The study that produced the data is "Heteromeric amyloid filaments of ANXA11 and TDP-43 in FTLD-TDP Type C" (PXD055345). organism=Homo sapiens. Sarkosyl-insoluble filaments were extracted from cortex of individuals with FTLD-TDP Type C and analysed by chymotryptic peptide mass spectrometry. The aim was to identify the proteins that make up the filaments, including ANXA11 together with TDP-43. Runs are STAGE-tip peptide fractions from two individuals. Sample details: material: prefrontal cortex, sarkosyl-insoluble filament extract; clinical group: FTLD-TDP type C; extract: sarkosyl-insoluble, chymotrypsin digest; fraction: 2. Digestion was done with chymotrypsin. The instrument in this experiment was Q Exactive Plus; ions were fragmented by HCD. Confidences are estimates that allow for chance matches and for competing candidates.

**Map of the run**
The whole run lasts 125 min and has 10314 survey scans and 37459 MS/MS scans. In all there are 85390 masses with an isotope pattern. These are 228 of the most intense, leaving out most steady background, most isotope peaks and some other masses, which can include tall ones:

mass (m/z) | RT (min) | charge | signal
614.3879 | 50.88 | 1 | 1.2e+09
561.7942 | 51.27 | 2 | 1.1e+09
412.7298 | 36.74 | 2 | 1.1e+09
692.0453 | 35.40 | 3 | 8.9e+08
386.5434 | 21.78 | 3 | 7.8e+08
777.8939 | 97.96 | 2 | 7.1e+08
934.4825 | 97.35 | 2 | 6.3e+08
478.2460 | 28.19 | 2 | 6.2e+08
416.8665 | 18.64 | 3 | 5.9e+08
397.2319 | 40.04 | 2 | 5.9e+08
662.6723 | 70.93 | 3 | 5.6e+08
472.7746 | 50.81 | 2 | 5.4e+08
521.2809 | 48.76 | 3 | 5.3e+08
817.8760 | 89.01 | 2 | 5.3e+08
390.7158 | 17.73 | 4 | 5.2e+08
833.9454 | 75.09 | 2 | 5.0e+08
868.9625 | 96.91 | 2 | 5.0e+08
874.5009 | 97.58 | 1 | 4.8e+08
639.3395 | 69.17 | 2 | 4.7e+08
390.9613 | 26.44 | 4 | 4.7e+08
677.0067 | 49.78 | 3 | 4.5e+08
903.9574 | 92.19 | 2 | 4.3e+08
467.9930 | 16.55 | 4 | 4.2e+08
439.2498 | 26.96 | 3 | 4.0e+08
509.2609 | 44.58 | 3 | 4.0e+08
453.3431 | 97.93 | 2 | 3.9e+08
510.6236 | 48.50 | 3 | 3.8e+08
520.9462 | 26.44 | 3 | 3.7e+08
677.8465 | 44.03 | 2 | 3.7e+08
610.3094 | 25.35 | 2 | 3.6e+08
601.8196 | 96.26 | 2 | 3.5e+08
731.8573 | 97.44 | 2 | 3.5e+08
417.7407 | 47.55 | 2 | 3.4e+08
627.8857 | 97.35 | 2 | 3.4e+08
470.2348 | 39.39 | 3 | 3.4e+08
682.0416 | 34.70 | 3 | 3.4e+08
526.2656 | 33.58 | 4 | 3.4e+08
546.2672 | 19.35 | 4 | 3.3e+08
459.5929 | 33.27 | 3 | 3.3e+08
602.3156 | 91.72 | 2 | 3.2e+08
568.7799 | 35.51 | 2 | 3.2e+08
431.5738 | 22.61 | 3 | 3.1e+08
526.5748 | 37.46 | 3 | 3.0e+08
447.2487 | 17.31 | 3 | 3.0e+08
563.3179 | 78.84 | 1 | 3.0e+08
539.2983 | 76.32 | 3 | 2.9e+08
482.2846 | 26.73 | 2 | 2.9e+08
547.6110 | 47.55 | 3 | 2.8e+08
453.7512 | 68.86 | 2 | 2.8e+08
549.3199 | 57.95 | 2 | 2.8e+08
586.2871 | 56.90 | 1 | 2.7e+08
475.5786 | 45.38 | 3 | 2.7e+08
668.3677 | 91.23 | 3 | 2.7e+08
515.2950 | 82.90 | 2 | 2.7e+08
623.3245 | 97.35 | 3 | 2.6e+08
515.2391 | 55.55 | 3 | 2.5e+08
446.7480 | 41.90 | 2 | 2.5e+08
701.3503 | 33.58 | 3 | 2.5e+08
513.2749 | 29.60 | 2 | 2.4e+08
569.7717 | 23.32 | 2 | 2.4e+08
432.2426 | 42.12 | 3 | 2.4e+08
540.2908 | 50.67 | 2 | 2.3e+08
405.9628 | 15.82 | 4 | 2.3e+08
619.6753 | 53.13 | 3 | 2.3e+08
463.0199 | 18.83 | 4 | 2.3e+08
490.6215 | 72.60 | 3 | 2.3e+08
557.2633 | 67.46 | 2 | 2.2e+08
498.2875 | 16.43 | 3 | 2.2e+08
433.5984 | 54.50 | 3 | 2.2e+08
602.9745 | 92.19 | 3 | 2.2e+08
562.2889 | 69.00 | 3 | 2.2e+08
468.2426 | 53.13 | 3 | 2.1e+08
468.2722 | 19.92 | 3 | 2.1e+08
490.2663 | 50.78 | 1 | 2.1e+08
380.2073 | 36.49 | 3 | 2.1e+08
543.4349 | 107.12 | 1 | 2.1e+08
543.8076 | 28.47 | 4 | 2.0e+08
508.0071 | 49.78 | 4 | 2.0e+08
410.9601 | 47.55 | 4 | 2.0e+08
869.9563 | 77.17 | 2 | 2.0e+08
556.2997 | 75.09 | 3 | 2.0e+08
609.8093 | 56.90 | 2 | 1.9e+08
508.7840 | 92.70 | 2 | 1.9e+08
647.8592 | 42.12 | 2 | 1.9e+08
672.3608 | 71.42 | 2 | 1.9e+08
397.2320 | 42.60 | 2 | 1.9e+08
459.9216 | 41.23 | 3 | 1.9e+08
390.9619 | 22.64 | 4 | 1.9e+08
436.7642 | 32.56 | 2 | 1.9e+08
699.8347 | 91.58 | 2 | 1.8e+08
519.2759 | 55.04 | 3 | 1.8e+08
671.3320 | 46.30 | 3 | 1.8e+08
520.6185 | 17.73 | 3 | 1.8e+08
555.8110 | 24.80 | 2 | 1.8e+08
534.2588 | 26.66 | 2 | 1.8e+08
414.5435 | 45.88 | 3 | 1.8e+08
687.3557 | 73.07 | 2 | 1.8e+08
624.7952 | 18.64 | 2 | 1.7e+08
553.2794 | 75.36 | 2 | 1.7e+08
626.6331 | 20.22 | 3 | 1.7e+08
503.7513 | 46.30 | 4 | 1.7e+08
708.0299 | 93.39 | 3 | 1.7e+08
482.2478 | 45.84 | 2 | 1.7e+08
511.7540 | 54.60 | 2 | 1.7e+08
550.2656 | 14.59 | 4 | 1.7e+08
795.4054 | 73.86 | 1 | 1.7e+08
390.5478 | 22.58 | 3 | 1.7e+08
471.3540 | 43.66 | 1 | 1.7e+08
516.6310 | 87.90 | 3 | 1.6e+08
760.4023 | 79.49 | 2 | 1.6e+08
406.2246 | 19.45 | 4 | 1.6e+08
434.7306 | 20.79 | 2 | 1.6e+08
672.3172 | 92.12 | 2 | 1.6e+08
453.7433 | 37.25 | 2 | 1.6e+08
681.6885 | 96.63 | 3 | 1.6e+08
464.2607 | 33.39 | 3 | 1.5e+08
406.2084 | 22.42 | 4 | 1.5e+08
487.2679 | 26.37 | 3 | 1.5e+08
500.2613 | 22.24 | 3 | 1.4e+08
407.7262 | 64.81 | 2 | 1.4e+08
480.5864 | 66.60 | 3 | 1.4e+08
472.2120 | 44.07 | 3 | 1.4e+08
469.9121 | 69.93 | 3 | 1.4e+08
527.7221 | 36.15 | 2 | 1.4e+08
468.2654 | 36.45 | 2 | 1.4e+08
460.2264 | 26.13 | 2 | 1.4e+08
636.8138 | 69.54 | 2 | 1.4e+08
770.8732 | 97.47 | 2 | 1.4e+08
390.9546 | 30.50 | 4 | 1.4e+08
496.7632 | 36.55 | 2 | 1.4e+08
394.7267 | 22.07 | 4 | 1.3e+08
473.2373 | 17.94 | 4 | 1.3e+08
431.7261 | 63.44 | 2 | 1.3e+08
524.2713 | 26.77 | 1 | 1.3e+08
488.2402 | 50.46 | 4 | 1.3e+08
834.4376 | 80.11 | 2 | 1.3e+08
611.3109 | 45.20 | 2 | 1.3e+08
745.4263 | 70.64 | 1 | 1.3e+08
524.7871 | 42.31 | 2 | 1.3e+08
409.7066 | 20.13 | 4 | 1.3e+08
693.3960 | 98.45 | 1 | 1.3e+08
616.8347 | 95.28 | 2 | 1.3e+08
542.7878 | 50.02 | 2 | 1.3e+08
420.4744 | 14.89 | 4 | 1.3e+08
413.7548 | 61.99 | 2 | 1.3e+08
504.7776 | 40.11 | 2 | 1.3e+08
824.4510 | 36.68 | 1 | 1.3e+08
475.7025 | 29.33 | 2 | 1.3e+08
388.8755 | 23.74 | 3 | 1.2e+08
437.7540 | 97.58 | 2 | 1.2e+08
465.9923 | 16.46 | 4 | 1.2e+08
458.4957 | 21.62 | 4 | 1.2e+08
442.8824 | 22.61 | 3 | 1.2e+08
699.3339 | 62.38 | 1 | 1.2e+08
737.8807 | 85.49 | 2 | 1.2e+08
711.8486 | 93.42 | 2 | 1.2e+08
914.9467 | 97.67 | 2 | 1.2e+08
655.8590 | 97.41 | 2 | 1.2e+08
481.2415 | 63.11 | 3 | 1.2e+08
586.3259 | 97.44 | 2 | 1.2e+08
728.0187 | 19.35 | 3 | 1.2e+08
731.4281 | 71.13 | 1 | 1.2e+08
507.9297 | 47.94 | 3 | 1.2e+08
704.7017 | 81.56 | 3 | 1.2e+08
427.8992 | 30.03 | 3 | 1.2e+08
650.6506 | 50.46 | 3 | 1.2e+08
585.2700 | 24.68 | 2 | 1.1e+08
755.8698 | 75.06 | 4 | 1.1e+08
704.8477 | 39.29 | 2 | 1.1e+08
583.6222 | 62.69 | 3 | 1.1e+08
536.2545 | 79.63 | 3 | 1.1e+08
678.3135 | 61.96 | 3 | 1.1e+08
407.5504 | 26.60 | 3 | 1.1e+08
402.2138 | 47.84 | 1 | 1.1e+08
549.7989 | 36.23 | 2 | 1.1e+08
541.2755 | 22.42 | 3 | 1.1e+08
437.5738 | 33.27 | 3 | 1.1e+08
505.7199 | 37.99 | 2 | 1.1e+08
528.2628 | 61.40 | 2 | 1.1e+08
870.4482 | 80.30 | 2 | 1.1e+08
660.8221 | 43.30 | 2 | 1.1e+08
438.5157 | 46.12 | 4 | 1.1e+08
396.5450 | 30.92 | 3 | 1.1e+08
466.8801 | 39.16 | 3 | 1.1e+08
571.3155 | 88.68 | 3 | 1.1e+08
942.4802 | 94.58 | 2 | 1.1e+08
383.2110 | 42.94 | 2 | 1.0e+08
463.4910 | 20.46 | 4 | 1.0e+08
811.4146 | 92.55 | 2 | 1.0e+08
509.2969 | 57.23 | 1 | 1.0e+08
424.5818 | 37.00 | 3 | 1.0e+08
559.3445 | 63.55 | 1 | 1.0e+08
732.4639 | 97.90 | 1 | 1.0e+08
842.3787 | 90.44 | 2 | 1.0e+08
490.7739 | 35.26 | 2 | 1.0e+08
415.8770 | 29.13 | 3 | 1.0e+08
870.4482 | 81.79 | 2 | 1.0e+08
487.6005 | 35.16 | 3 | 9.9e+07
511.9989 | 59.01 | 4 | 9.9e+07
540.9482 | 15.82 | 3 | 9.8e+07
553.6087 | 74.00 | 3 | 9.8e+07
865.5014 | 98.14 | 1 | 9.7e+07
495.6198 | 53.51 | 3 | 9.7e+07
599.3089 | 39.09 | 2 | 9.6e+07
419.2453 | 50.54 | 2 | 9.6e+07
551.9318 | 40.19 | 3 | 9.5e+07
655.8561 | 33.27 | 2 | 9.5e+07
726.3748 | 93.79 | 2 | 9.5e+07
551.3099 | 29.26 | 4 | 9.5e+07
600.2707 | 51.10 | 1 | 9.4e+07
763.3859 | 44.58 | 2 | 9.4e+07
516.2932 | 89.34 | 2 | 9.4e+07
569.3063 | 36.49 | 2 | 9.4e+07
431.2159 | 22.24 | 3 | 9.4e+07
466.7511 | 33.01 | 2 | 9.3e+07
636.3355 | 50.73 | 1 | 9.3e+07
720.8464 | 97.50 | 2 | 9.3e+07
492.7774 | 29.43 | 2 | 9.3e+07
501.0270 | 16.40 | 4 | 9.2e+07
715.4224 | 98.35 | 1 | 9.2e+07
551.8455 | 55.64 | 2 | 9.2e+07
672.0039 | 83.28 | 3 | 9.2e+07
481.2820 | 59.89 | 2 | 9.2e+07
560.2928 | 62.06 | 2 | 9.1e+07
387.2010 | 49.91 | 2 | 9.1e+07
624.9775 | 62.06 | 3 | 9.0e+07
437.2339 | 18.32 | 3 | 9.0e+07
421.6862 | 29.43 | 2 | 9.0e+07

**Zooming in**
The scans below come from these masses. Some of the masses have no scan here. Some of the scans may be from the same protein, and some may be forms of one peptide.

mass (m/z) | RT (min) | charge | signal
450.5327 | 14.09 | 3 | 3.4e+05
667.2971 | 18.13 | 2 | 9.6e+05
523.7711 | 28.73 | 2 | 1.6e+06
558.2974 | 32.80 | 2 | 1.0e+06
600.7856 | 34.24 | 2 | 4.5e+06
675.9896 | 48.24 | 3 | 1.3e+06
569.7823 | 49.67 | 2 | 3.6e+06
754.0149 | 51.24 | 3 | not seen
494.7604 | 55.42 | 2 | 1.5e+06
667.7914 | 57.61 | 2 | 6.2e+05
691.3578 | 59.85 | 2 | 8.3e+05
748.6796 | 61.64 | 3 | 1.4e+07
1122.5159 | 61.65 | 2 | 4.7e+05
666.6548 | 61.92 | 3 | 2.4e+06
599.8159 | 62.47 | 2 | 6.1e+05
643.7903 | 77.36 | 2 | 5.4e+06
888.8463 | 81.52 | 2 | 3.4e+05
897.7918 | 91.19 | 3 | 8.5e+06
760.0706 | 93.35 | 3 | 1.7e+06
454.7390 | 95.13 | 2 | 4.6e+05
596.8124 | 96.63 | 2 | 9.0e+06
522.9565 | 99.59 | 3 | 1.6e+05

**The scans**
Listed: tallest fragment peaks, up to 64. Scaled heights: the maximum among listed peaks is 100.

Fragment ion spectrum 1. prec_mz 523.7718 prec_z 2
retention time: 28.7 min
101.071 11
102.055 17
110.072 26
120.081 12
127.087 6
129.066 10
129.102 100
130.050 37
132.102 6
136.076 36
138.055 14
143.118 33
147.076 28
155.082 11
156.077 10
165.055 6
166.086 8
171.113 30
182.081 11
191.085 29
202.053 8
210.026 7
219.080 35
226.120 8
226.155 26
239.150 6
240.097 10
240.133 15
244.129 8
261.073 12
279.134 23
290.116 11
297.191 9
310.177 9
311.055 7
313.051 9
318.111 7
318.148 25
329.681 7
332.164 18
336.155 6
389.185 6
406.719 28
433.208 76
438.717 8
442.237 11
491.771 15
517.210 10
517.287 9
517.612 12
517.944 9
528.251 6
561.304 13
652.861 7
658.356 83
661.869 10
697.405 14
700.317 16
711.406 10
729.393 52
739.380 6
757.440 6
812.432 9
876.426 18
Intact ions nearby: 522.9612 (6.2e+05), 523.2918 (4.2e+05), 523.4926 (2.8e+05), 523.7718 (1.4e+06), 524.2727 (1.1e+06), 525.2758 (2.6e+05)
Best candidate: VAM(ox)APKPGPY 99%
Protein: Adenylyl cyclase-associated protein 1 (CAP1, Q01518)
Ions assigned: 136.076 -> Imm-Y; 143.118 -> a2; 171.113 -> b2; 182.081 -> y1; 279.134 -> y2; 290.116 -> int AM(ox)A; 297.191 -> int APK; 318.148 -> b3; 329.681 -> y6++; 336.155 -> y3; 389.185 -> b4; 406.719 -> y8-CH4SO++; 433.208 -> y4; 438.717 -> y8++; 491.771 -> precursor-CH4SO++; 561.304 -> y5; 658.356 -> y6; 729.393 -> y7; 812.432 -> y8-CH4SO; 876.426 -> y8

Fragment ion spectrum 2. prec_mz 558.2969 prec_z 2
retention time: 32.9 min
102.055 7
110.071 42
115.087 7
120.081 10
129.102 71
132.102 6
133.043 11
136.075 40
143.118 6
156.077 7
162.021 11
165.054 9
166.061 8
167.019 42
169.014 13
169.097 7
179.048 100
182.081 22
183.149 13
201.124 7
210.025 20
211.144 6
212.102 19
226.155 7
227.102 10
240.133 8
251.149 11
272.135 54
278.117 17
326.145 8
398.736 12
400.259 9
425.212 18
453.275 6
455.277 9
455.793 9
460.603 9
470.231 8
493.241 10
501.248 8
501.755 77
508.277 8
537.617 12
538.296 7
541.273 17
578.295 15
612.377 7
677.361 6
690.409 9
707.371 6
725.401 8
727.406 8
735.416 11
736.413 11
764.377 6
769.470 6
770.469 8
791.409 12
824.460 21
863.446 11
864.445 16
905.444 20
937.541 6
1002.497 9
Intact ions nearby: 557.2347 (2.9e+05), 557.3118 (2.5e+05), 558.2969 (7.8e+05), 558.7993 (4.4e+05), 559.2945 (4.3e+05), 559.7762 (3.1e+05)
Best candidate: IPNNVKTAVC(cam) 50% / LPNNVKTAVC(cam) 50%
These differ only by I and L, which have the same mass.
Protein: Tubulin beta-2A chain (TUBB2A, Q13885) (or a close relative)
Ions assigned for the leading candidate: 133.043 -> Imm-C(cam); 179.048 -> y1; 183.149 -> a2; 211.144 -> b2; 278.117 -> y2; 326.145 -> int PNN; 425.212 -> int PNNV; 493.241 -> y9-NH3++; 501.755 -> y9++; 538.296 -> b5; 578.295 -> y5; 677.361 -> y6; 791.409 -> y7; 905.444 -> y8; 937.541 -> b9; 1002.497 -> y9

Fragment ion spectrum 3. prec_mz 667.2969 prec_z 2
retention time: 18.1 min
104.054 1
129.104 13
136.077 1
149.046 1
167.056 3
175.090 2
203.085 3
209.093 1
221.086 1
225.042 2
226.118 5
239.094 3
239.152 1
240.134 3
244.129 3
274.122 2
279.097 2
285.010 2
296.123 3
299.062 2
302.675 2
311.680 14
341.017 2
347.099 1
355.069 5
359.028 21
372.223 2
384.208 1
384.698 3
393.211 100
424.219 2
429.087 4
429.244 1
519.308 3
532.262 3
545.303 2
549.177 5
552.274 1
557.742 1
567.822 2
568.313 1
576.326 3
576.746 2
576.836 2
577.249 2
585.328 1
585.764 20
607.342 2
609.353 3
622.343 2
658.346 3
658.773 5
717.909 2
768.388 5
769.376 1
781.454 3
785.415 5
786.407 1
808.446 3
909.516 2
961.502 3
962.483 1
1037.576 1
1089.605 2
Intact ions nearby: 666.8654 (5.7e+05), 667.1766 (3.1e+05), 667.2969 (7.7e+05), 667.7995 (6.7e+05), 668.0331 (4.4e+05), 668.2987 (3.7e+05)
Best candidate: MAAC(cam)DPRHGRY 80%
Protein: Tubulin beta-2A chain (TUBB2A, Q13885) (or a close relative), if the peptide is right
Ions assigned: 104.054 -> Imm-M; 136.077 -> Imm-Y; 175.090 -> a2; 203.085 -> b2; 274.122 -> b3; 347.099 -> int AC(cam)D; 384.698 -> y6-NH3++; 393.211 -> y6++; 532.262 -> y4; 549.177 -> b5; 557.742 -> y9-NH3++; 768.388 -> y6-NH3; 785.415 -> y6

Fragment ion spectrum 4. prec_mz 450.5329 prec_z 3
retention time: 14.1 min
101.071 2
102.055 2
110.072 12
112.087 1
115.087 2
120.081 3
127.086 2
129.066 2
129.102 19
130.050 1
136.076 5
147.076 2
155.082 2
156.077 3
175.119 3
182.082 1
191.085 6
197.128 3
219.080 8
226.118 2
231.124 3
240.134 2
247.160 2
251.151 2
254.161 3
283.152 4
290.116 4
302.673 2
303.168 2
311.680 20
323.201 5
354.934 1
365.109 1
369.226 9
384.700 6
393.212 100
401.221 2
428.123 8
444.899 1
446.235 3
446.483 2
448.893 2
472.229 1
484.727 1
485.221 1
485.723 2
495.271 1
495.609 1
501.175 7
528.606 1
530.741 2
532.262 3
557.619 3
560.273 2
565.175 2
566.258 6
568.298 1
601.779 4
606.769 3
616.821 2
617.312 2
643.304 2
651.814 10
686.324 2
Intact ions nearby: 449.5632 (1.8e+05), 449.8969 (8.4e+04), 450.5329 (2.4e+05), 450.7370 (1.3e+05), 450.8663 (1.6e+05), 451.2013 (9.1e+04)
Best candidate: M(ox)AAC(cam)DPRHGRY 99%
Protein: Tubulin beta-2A chain (TUBB2A, Q13885) (or a close relative)
Ions assigned: 110.072 -> Imm-H; 112.087 -> Imm-R-NH3; 136.076 -> Imm-Y; 155.082 -> b2-CH4SO; 182.082 -> y1; 191.085 -> a2; 219.080 -> b2; 226.118 -> b3-CH4SO; 254.161 -> int PR; 290.116 -> b3; 384.700 -> y6-NH3++; 393.212 -> y6++; 501.175 -> b5-CH4SO; 530.741 -> y8++; 532.262 -> y4; 565.175 -> b5; 566.258 -> y9++; 601.779 -> y10++

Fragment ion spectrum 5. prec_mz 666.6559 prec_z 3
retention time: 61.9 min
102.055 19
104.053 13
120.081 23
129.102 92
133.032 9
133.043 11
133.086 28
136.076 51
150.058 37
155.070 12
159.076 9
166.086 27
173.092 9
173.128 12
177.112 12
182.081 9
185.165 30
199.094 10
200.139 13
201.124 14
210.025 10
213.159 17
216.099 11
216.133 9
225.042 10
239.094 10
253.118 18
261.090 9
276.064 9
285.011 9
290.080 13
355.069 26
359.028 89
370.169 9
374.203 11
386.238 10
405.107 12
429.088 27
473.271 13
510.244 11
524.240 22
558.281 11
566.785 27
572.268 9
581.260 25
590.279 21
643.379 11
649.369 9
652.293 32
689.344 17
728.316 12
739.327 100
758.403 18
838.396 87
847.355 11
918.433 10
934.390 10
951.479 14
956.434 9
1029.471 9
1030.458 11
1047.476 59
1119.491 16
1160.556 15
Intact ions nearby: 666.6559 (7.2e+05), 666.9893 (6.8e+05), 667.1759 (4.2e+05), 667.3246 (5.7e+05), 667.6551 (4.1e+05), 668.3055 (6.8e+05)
Best candidate: LSKNSLDC(cam)EIVSAKSSEM 99%
Protein: Adenylyl cyclase-associated protein 1 (CAP1, Q01518)
Ions assigned: 102.055 -> Imm-E; 104.053 -> Imm-M; 133.043 -> Imm-C(cam); 150.058 -> y1; 173.128 -> a2; 201.124 -> b2; 261.090 -> y2-H2O; 370.169 -> y7++; 374.203 -> int SAKS; 386.238 -> int VSAK; 405.107 -> int DC(cam)E; 524.240 -> b9++; 572.268 -> b10-NH3++; 581.260 -> y5; 643.379 -> b6; 652.293 -> y6; 739.327 -> y7; 758.403 -> b7; 838.396 -> y8; 918.433 -> b8; 951.479 -> y9; 1029.471 -> b9-H2O; 1030.458 -> b9-NH3; 1047.476 -> b9; 1160.556 -> b10

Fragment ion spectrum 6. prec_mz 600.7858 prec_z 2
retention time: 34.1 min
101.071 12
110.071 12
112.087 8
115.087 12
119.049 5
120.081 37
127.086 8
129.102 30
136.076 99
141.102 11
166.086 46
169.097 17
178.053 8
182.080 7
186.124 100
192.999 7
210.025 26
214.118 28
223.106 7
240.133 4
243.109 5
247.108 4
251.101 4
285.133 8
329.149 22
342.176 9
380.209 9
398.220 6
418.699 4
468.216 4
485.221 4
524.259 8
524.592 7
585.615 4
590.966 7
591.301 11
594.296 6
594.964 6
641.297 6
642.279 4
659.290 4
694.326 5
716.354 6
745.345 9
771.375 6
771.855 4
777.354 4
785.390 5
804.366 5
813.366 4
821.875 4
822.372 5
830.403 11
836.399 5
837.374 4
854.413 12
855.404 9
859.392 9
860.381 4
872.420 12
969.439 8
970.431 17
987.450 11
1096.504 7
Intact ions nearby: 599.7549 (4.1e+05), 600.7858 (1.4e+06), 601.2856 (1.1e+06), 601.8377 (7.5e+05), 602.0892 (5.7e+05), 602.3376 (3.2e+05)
Best candidate: NVQNKNSSYF 99%
Protein: Tubulin beta-2A chain (TUBB2A, Q13885) (or a close relative)
Ions assigned: 101.071 -> Imm-Q; 120.081 -> Imm-F; 136.076 -> Imm-Y; 166.086 -> y1; 186.124 -> a2; 214.118 -> b2; 223.106 -> int SY-CO; 243.109 -> int QN; 251.101 -> int SY; 329.149 -> y2; 342.176 -> b3; 485.221 -> y8-H2O++; 745.345 -> y6; 785.390 -> b7; 854.413 -> b8-H2O; 859.392 -> y7; 872.420 -> b8; 969.439 -> y8-H2O; 970.431 -> y8-NH3; 987.450 -> y8

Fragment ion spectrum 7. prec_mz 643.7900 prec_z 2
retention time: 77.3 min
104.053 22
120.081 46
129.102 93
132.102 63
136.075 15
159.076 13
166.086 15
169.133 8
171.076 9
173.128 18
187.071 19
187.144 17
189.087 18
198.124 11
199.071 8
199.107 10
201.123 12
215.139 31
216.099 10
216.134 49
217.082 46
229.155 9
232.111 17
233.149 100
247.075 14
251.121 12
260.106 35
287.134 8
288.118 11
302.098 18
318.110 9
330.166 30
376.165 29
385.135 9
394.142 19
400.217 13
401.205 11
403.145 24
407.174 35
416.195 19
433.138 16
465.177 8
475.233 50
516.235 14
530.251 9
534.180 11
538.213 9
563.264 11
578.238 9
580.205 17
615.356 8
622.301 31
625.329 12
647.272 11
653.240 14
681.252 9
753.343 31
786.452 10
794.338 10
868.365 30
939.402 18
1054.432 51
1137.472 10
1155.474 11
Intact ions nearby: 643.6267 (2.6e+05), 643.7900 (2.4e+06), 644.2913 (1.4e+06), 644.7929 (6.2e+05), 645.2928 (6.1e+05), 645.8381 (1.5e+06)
Best candidate: SKC(cam)VFMDADTL 99%
Protein: Isoform GN-1 of Glycogenin-1 (GYG1, P46976-2) (or a close relative)
Ions assigned: 104.053 -> Imm-M; 120.081 -> Imm-F; 132.102 -> y1; 159.076 -> int DA-CO; 187.071 -> int DA; 189.087 -> int DT-CO; 198.124 -> b2-H2O; 199.071 -> int DT-H2O; 199.107 -> b2-NH3; 215.139 -> y2-H2O; 216.134 -> b2; 217.082 -> int DT; 232.111 -> int C(cam)V-CO; 233.149 -> y2; 247.075 -> int MD; 260.106 -> int C(cam)V; 288.118 -> int ADT; 302.098 -> int DAD; 318.110 -> int MDA; 330.166 -> y3-H2O; 376.165 -> b3; 394.142 -> int FMD; 401.205 -> y4-H2O; 403.145 -> int DADT; 407.174 -> int C(cam)VF; 433.138 -> int MDAD; 465.177 -> int FMDA; 475.233 -> b4; 516.235 -> y5-H2O; 538.213 -> int C(cam)VFM; 578.238 -> b10++; 622.301 -> b5; 647.272 -> y6-H2O; 753.343 -> b6; 794.338 -> y7-H2O; 868.365 -> b7; 939.402 -> b8; 1054.432 -> b9; 1137.472 -> b10-H2O; 1155.474 -> b10

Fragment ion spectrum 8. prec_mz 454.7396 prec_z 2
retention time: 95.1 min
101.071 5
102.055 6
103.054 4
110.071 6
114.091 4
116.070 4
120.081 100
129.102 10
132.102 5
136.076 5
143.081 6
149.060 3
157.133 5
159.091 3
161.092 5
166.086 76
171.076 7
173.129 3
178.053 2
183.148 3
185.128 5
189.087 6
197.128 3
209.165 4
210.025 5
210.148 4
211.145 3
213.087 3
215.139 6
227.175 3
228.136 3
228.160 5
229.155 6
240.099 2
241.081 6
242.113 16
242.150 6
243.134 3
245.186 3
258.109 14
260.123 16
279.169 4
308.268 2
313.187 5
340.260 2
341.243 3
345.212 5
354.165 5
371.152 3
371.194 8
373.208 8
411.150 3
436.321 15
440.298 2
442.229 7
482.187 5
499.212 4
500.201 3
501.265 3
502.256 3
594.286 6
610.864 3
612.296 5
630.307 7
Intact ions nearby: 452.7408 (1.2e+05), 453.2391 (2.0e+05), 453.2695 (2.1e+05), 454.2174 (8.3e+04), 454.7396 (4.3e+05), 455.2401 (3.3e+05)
Best candidate: STAIQELF 99%
Protein: Tubulin beta-2A chain (TUBB2A, Q13885) (or a close relative)
Ions assigned: 101.071 -> Imm-Q; 102.055 -> Imm-E; 120.081 -> Imm-F; 157.133 -> int AI-CO; 161.092 -> a2; 166.086 -> y1; 171.076 -> b2-H2O; 185.128 -> int AI; 189.087 -> b2; 215.139 -> int EL-CO; 240.099 -> int QE-H2O; 242.113 -> b3-H2O; 242.150 -> int IQ; 243.134 -> int EL; 258.109 -> int QE; 260.123 -> b3; 279.169 -> y2; 313.187 -> int AIQ; 345.212 -> a4; 371.194 -> int IQE; 373.208 -> b4; 442.229 -> int AIQE; 501.265 -> b5; 612.296 -> b6-H2O; 630.307 -> b6

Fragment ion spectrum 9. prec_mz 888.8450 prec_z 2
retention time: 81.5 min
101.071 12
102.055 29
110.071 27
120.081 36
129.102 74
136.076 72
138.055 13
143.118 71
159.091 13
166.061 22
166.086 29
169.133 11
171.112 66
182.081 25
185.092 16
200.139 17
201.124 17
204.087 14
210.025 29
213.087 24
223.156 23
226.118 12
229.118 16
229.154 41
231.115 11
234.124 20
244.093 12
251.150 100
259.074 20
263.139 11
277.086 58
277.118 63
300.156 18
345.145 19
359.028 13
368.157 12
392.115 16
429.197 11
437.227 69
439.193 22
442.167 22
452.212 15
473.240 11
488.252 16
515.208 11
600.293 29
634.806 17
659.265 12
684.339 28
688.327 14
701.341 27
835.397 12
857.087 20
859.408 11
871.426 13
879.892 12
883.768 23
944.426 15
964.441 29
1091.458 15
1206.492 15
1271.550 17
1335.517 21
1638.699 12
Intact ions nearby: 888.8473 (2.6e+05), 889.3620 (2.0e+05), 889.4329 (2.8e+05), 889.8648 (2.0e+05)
Best candidate: LHWYTGEGM(ox)DEM(ox)EF 99%
Protein: Tubulin beta-2A chain (TUBB2A, Q13885) (or a close relative)
Ions assigned: 102.055 -> Imm-E; 110.071 -> Imm-H; 120.081 -> Imm-F; 136.076 -> Imm-Y; 159.091 -> Imm-W; 166.086 -> y1; 223.156 -> a2; 244.093 -> int GEG; 251.150 -> b2; 277.118 -> y2-H2O; 392.115 -> int M(ox)DE; 437.227 -> b3; 442.167 -> y3; 600.293 -> b4; 659.265 -> b11-H2O++; 701.341 -> b5; 944.426 -> b8; 1091.458 -> b9; 1206.492 -> b10; 1335.517 -> b11

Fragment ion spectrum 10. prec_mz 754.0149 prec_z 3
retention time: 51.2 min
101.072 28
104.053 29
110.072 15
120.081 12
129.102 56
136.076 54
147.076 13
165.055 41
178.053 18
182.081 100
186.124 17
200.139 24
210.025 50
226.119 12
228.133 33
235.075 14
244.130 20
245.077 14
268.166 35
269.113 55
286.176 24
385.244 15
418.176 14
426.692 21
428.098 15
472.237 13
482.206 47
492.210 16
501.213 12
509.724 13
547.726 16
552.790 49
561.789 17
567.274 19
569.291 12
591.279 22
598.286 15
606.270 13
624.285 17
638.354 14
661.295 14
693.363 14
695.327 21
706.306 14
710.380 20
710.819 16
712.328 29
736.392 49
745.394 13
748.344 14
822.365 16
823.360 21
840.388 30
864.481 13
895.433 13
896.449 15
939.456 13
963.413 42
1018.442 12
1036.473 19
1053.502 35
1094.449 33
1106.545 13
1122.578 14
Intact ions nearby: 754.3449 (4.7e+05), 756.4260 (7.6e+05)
Best candidate: SM(ox)KEVDEQMLNVQNKNSSY 99%
Protein: Tubulin beta-2A chain (TUBB2A, Q13885) (or a close relative)
Ions assigned: 101.072 -> Imm-Q; 104.053 -> Imm-M; 136.076 -> Imm-Y; 182.081 -> y1; 200.139 -> int LN-CO; 228.133 -> int LN; 235.075 -> b2; 245.077 -> int DE; 269.113 -> y2; 418.176 -> b7++; 472.237 -> int KEVD; 482.206 -> b8++; 492.210 -> b4; 547.726 -> b9++; 591.279 -> b5; 598.286 -> y5; 661.295 -> b11++; 706.306 -> b6; 710.819 -> b12++; 712.328 -> y6; 748.344 -> precursor-NH3+++; 822.365 -> y7-H2O; 823.360 -> y7-NH3; 840.388 -> y7; 939.456 -> y8; 963.413 -> b8; 1036.473 -> y9-NH3; 1053.502 -> y9; 1094.449 -> b9

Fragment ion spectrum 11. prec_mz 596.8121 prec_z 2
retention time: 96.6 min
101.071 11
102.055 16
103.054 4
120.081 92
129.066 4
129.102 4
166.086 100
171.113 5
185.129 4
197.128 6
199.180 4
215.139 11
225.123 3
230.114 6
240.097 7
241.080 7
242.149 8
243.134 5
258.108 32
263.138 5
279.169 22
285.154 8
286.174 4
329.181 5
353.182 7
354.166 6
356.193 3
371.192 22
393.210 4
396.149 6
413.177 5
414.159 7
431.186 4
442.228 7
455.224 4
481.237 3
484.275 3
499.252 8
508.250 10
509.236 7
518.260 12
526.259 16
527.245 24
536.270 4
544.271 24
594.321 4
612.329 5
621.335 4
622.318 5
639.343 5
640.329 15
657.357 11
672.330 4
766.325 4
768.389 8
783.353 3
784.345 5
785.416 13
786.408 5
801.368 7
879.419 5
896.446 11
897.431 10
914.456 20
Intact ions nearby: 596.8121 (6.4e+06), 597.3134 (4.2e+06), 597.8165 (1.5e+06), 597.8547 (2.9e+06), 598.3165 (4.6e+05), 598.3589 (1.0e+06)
Against scan 8, this peptide measures about 284.14 Da heavier. Shared peaks include scan 8's y1 and y2. Moved by the same mass: scan 8's b3 to 544.271 (b6 here), b4 to 657.357 (b7 here), b5 to 785.416 (b8 here), b6 to 914.456 (b9 here).
Best candidate: IGNSTAIQELF 99%
Protein: Tubulin beta-2A chain (TUBB2A, Q13885) (or a close relative)
Ions assigned: 101.071 -> Imm-Q; 102.055 -> Imm-E; 120.081 -> Imm-F; 166.086 -> y1; 171.113 -> b2; 185.129 -> int AI; 215.139 -> int EL-CO; 225.123 -> int EL-H2O; 230.114 -> int QE-CO; 240.097 -> int QE-H2O; 242.149 -> int IQ; 243.134 -> int EL; 258.108 -> int QE; 279.169 -> y2; 285.154 -> b3; 286.174 -> int TAI; 353.182 -> int IQE-H2O; 371.192 -> int IQE; 442.228 -> int AIQE; 455.224 -> b5-H2O; 484.275 -> int IQEL; 518.260 -> y4-H2O; 526.259 -> b6-H2O; 527.245 -> b6-NH3; 536.270 -> y4; 544.271 -> b6; 639.343 -> b7-H2O; 640.329 -> b7-NH3; 657.357 -> b7; 768.389 -> b8-NH3; 785.416 -> b8; 896.446 -> b9-H2O; 897.431 -> b9-NH3; 914.456 -> b9

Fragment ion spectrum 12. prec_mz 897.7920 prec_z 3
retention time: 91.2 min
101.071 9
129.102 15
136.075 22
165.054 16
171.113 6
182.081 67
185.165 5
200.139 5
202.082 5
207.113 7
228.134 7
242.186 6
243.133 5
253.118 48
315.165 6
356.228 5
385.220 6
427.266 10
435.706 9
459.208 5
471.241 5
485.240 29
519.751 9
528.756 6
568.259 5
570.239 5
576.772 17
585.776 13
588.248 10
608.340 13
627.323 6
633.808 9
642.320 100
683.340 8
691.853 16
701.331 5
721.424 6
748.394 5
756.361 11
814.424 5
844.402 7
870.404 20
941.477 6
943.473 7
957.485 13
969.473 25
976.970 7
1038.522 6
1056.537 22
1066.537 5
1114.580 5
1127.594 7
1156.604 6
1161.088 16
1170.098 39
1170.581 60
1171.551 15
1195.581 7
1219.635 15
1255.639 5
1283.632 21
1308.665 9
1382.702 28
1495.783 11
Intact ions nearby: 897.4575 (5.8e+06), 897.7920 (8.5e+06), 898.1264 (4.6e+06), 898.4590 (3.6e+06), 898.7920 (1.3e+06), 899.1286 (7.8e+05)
Best candidate: RVENQENVSNLVIEDTELKQVAY via the M+1 peak 99%
Protein: Adenylyl cyclase-associated protein 1 (CAP1, Q01518)
Ions assigned: 101.071 -> Imm-Q; 136.075 -> Imm-Y; 171.113 -> int VA; 182.081 -> y1; 200.139 -> int NL-CO; 202.082 -> int SN; 228.134 -> int NL; 242.186 -> int LK; 243.133 -> int IE; 253.118 -> y2; 315.165 -> int SNL; 356.228 -> int KQV; 385.220 -> b3; 427.266 -> int KQVA; 435.706 -> b7++; 459.208 -> int IEDT; 485.240 -> b8++; 519.751 -> b9-H2O++; 528.756 -> b9++; 576.772 -> b10-H2O++; 585.776 -> b10++; 608.340 -> y5; 627.323 -> b5; 633.808 -> b11-NH3++; 642.320 -> b11++; 683.340 -> b12-NH3++; 691.853 -> b12++; 721.424 -> y6; 748.394 -> b13++; 756.361 -> b6; 870.404 -> b7; 941.477 -> a8; 969.473 -> b8; 976.970 -> b17-NH3++; 1066.537 -> y9; 1161.088 -> b20-H2O++; 1170.098 -> b20++; 1195.581 -> y10; 1219.635 -> b21++; 1255.639 -> a11; 1283.632 -> b11; 1308.665 -> y11; 1382.702 -> b12; 1495.783 -> b13

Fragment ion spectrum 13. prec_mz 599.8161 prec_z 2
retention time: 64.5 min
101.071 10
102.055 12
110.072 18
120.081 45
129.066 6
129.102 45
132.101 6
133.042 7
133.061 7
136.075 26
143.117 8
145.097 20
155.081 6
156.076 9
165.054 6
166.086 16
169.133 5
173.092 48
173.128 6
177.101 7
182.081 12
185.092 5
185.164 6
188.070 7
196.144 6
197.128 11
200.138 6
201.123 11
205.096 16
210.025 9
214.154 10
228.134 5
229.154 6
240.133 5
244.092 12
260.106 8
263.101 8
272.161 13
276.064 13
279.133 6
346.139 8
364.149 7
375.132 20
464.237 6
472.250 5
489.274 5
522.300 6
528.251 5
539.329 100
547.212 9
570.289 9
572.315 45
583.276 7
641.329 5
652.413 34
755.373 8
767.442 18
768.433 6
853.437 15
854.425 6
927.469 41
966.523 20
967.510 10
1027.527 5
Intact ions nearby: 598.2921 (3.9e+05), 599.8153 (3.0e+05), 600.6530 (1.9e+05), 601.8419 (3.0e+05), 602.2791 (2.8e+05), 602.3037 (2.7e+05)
Best candidate: TAVC(cam)DIPPRGL 99%
Protein: Tubulin beta-2A chain (TUBB2A, Q13885) (or a close relative)
Ions assigned: 132.101 -> y1; 133.042 -> Imm-C(cam); 145.097 -> a2; 155.081 -> b2-H2O; 173.092 -> b2; 272.161 -> b3; 375.132 -> int VC(cam)D; 464.237 -> y8++; 522.300 -> y5-NH3; 539.329 -> y5; 547.212 -> b5; 652.413 -> y6; 767.442 -> y7; 927.469 -> y8

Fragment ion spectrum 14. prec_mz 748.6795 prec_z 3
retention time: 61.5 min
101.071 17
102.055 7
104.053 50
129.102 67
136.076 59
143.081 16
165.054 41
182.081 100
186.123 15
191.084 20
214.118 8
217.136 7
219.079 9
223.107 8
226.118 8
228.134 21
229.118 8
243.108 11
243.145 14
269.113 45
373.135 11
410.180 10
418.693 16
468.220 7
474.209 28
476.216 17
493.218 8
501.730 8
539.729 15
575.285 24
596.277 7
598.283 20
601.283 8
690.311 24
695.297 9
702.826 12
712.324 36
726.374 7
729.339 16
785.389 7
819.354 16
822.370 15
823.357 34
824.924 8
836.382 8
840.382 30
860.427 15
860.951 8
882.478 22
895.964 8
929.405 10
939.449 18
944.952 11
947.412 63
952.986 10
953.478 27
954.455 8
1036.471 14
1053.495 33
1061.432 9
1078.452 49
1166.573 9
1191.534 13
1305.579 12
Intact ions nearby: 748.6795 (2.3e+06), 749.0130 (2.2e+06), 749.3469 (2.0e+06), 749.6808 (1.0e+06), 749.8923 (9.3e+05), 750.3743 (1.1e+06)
Relative to scan 10, the neutral mass is about 16.01 Da lighter. Shared peaks include that scan's y1, y2, y5, y6, y7, y8 and y9. Moved by the same mass, divided by the ion's charge: scan 10's b4 to 476.216, b5 to 575.285, b6 to 690.311, b7++ to 410.180, b8 to 947.412.
Best candidate: SMKEVDEQMLNVQNKNSSY 99%
Protein: Tubulin beta-2A chain (TUBB2A, Q13885) (or a close relative)
Ions assigned: 101.071 -> Imm-Q; 102.055 -> Imm-E; 104.053 -> Imm-M; 136.076 -> Imm-Y; 182.081 -> y1; 186.123 -> int NV-CO; 191.084 -> a2; 214.118 -> int NV; 219.079 -> b2; 228.134 -> int LN; 229.118 -> int EV; 243.108 -> int QN; 243.145 -> int NK; 269.113 -> y2; 373.135 -> int DEQ; 410.180 -> b7++; 474.209 -> b8++; 476.216 -> b4; 539.729 -> b9++; 575.285 -> b5; 596.277 -> b10++; 598.283 -> y5; 690.311 -> b6; 695.297 -> y6-NH3; 702.826 -> b12++; 712.324 -> y6; 819.354 -> b7; 822.370 -> y7-H2O; 823.357 -> y7-NH3; 840.382 -> y7; 929.405 -> b8-H2O; 939.449 -> y8; 944.952 -> b16++; 947.412 -> b8; 1036.471 -> y9-NH3; 1053.495 -> y9; 1061.432 -> b9-NH3; 1078.452 -> b9; 1166.573 -> y10; 1191.534 -> b10; 1305.579 -> b11

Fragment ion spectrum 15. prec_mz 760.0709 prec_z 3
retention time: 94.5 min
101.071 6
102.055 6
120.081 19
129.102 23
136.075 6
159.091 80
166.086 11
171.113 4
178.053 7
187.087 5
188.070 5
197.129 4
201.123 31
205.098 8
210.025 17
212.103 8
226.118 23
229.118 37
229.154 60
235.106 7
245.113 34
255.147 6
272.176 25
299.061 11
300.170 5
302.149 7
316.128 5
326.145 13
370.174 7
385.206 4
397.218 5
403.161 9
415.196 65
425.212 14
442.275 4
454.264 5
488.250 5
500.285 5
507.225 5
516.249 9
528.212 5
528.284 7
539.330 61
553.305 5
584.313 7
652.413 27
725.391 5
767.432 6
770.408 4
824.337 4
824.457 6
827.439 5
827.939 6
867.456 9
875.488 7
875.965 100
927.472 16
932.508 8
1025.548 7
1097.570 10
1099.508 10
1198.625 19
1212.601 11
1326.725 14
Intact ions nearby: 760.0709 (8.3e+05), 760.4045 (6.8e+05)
Against scan 13, the neutral mass is about 1079.57 Da heavier. Recurring here: that scan's y5, y6, y7 and y8.
Best candidate: VEWIPNNVKTAVC(cam)DIPPRGL 99%
Protein: Tubulin beta-2A chain (TUBB2A, Q13885) (or a close relative)
Ions assigned: 102.055 -> Imm-E; 159.091 -> Imm-W; 171.113 -> y2-H2O; 201.123 -> a2; 212.103 -> int PN; 229.118 -> b2; 272.176 -> int WI-CO; 300.170 -> int WI; 316.128 -> int EW; 326.145 -> int PNN; 415.196 -> b3; 425.212 -> int PNNV; 442.275 -> y4; 500.285 -> a4; 528.284 -> b4; 539.330 -> y5; 553.305 -> int PNNVK; 652.413 -> y6; 767.432 -> y7; 827.439 -> y15++; 827.939 -> y15++ iso1; 867.456 -> y16-NH3++; 875.965 -> y16++; 927.472 -> y8; 932.508 -> y17++; 1025.548 -> y18++; 1097.570 -> y10; 1198.625 -> y11; 1326.725 -> y12

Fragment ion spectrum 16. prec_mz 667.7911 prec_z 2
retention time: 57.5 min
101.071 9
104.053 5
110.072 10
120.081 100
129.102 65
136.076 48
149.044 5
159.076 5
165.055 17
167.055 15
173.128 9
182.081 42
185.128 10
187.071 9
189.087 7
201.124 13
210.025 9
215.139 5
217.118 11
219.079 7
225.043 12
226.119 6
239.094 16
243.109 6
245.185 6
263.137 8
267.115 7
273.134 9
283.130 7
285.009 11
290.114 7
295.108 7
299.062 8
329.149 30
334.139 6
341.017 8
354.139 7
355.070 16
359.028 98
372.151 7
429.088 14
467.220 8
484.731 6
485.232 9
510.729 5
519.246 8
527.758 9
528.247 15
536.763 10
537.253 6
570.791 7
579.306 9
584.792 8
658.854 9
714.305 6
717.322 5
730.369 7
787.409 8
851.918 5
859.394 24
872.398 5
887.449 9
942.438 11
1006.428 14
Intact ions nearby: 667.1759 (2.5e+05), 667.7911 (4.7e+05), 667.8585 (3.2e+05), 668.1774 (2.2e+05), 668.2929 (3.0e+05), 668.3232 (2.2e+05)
Best candidate: VKEMNDAAM(ox)FY 90%
Protein: Adenylyl cyclase-associated protein 1 (CAP1, Q01518)
Ions assigned: 104.053 -> Imm-M; 120.081 -> Imm-F; 136.076 -> Imm-Y; 182.081 -> y1; 290.114 -> int AAM(ox); 329.149 -> y2; 372.151 -> int NDAA; 717.322 -> b6; 859.394 -> b8; 942.438 -> b9-CH4SO; 1006.428 -> b9

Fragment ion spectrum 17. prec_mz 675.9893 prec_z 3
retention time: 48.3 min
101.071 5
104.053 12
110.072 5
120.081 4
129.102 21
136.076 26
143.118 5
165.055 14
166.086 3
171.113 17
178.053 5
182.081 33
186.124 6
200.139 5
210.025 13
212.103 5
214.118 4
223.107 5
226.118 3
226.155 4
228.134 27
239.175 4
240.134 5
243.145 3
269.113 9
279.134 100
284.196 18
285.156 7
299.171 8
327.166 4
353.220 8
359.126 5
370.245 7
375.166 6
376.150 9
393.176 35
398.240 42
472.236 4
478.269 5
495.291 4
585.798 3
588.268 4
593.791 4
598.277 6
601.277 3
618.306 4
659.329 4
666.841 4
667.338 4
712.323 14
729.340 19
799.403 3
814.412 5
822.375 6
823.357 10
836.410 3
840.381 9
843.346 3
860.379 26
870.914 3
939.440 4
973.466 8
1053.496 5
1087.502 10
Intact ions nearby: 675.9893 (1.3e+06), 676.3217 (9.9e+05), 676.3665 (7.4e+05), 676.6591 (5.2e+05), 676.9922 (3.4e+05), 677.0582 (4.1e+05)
Against scan 14, this peptide measures about 218.07 Da lighter. Shared peaks include that scan's y1, y2, y5, y6, y7, y8 and y9. Moved by the same mass: that scan's b6 to 472.236 (b4 here), b7 to 601.277 (b5 here), b8 to 729.340 (b6 here), b9 to 860.379 (b7 here), b10 to 973.466 (b8 here).
Best candidate: KEVDEQMLNVQNKNSSY 99%
Protein: Tubulin beta-2A chain (TUBB2A, Q13885) (or a close relative)
Ions assigned: 101.071 -> Imm-Q; 104.053 -> Imm-M; 136.076 -> Imm-Y; 182.081 -> y1; 240.134 -> b2-H2O; 269.113 -> y2; 472.236 -> b4; 593.791 -> b10++; 598.277 -> y5; 601.277 -> b5; 712.323 -> y6; 729.340 -> b6; 822.375 -> y7-H2O; 823.357 -> y7-NH3; 840.381 -> y7; 843.346 -> b7-NH3; 860.379 -> b7; 870.914 -> b15-NH3++; 939.440 -> y8; 973.466 -> b8; 1053.496 -> y9; 1087.502 -> b9

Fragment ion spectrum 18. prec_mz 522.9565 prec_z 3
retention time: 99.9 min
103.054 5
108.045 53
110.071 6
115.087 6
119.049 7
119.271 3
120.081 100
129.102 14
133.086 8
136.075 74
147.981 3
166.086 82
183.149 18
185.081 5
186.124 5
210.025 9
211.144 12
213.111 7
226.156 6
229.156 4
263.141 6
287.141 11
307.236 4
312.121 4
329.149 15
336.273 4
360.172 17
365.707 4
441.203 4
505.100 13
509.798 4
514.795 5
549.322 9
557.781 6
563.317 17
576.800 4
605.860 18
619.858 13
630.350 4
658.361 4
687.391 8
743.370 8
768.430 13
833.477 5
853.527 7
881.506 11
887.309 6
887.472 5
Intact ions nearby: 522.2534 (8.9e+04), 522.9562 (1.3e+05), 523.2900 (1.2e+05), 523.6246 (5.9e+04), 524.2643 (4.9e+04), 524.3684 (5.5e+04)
Best candidate: unassigned

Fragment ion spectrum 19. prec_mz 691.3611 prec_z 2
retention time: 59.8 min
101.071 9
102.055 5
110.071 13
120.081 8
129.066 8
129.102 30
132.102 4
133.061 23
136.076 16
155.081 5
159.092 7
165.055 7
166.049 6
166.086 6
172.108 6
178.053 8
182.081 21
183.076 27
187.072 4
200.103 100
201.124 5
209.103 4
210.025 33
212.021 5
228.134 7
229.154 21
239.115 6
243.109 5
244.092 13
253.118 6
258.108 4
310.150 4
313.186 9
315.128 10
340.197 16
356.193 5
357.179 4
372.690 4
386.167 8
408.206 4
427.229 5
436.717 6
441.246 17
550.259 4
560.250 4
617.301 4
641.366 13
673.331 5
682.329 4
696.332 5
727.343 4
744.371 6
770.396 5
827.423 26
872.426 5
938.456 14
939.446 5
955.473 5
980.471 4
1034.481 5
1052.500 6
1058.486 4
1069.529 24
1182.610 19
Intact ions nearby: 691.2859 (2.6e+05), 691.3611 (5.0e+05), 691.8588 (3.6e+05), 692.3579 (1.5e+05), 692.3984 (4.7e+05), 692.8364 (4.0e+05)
Best candidate: AQINQGESITHAL 90%
Protein: Adenylyl cyclase-associated protein 1 (CAP1, Q01518)
Ions assigned: 101.071 -> Imm-Q; 102.055 -> Imm-E; 110.071 -> Imm-H; 132.102 -> y1; 172.108 -> a2; 183.076 -> b2-NH3; 187.072 -> int GE; 200.103 -> b2; 201.124 -> int SI; 209.103 -> int HA; 228.134 -> int IN; 239.115 -> int TH; 243.109 -> int NQ; 310.150 -> int THA; 313.186 -> b3; 315.128 -> int QGE; 340.197 -> y3; 356.193 -> int QIN; 427.229 -> b4; 441.246 -> y4; 617.301 -> b12-NH3++; 641.366 -> y6; 770.396 -> y7; 827.423 -> y8; 938.456 -> y9-NH3; 955.473 -> y9; 1052.500 -> y10-NH3; 1069.529 -> y10; 1182.610 -> y11

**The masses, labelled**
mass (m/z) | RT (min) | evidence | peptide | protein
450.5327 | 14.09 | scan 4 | M(ox)AAC(cam)DPRHGRY | TUBB2A (or a close relative)
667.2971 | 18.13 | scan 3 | MAAC(cam)DPRHGRY (uncertain) | TUBB2A (or a close relative), if the peptide is right
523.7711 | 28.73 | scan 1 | VAM(ox)APKPGPY | CAP1
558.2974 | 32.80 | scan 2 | IPNNVKTAVC(cam) (I or L uncertain) | TUBB2A (or a close relative)
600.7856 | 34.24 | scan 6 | NVQNKNSSYF | TUBB2A (or a close relative)
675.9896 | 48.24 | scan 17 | KEVDEQMLNVQNKNSSY | TUBB2A (or a close relative)
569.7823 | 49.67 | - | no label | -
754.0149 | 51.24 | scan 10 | SM(ox)KEVDEQMLNVQNKNSSY | TUBB2A (or a close relative)
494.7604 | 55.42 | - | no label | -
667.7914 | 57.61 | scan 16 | VKEMNDAAM(ox)FY | CAP1
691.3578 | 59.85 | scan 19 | AQINQGESITHAL | CAP1
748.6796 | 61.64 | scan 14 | SMKEVDEQMLNVQNKNSSY | TUBB2A (or a close relative)
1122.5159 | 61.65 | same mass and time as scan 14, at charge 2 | SMKEVDEQMLNVQNKNSSY | TUBB2A (or a close relative)
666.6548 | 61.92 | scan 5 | LSKNSLDC(cam)EIVSAKSSEM | CAP1
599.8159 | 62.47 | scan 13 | TAVC(cam)DIPPRGL | TUBB2A (or a close relative)
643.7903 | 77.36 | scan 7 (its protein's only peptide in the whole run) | SKC(cam)VFMDADTL | GYG1 (or a close relative) (rests on one peptide)
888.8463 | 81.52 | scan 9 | LHWYTGEGM(ox)DEM(ox)EF | TUBB2A (or a close relative)
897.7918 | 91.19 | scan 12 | RVENQENVSNLVIEDTELKQVAY via the M+1 peak | CAP1
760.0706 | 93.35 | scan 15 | VEWIPNNVKTAVC(cam)DIPPRGL | TUBB2A (or a close relative)
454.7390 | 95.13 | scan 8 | STAIQELF | TUBB2A (or a close relative)
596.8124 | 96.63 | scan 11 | IGNSTAIQELF | TUBB2A (or a close relative)
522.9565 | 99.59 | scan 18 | no label | -

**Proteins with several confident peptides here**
- Scans 1, 5, 12, 16 and 19: 5 peptides of Adenylyl cyclase-associated protein 1 (CAP1, Q01518). These scans cover residues 144-164, 259-271, 330-352 and 420-437 of its 475 residues.
- Scans 2, 4, 6, 8, 9, 10, 11, 13, 14, 15 and 17: 10 peptides of Tubulin beta-2A chain (TUBB2A, Q13885). These scans cover residues 300-310, 322-361, 368-378 and 395-408 of its 445 residues. Each could also come from a close relative. Scan 3 may belong here too.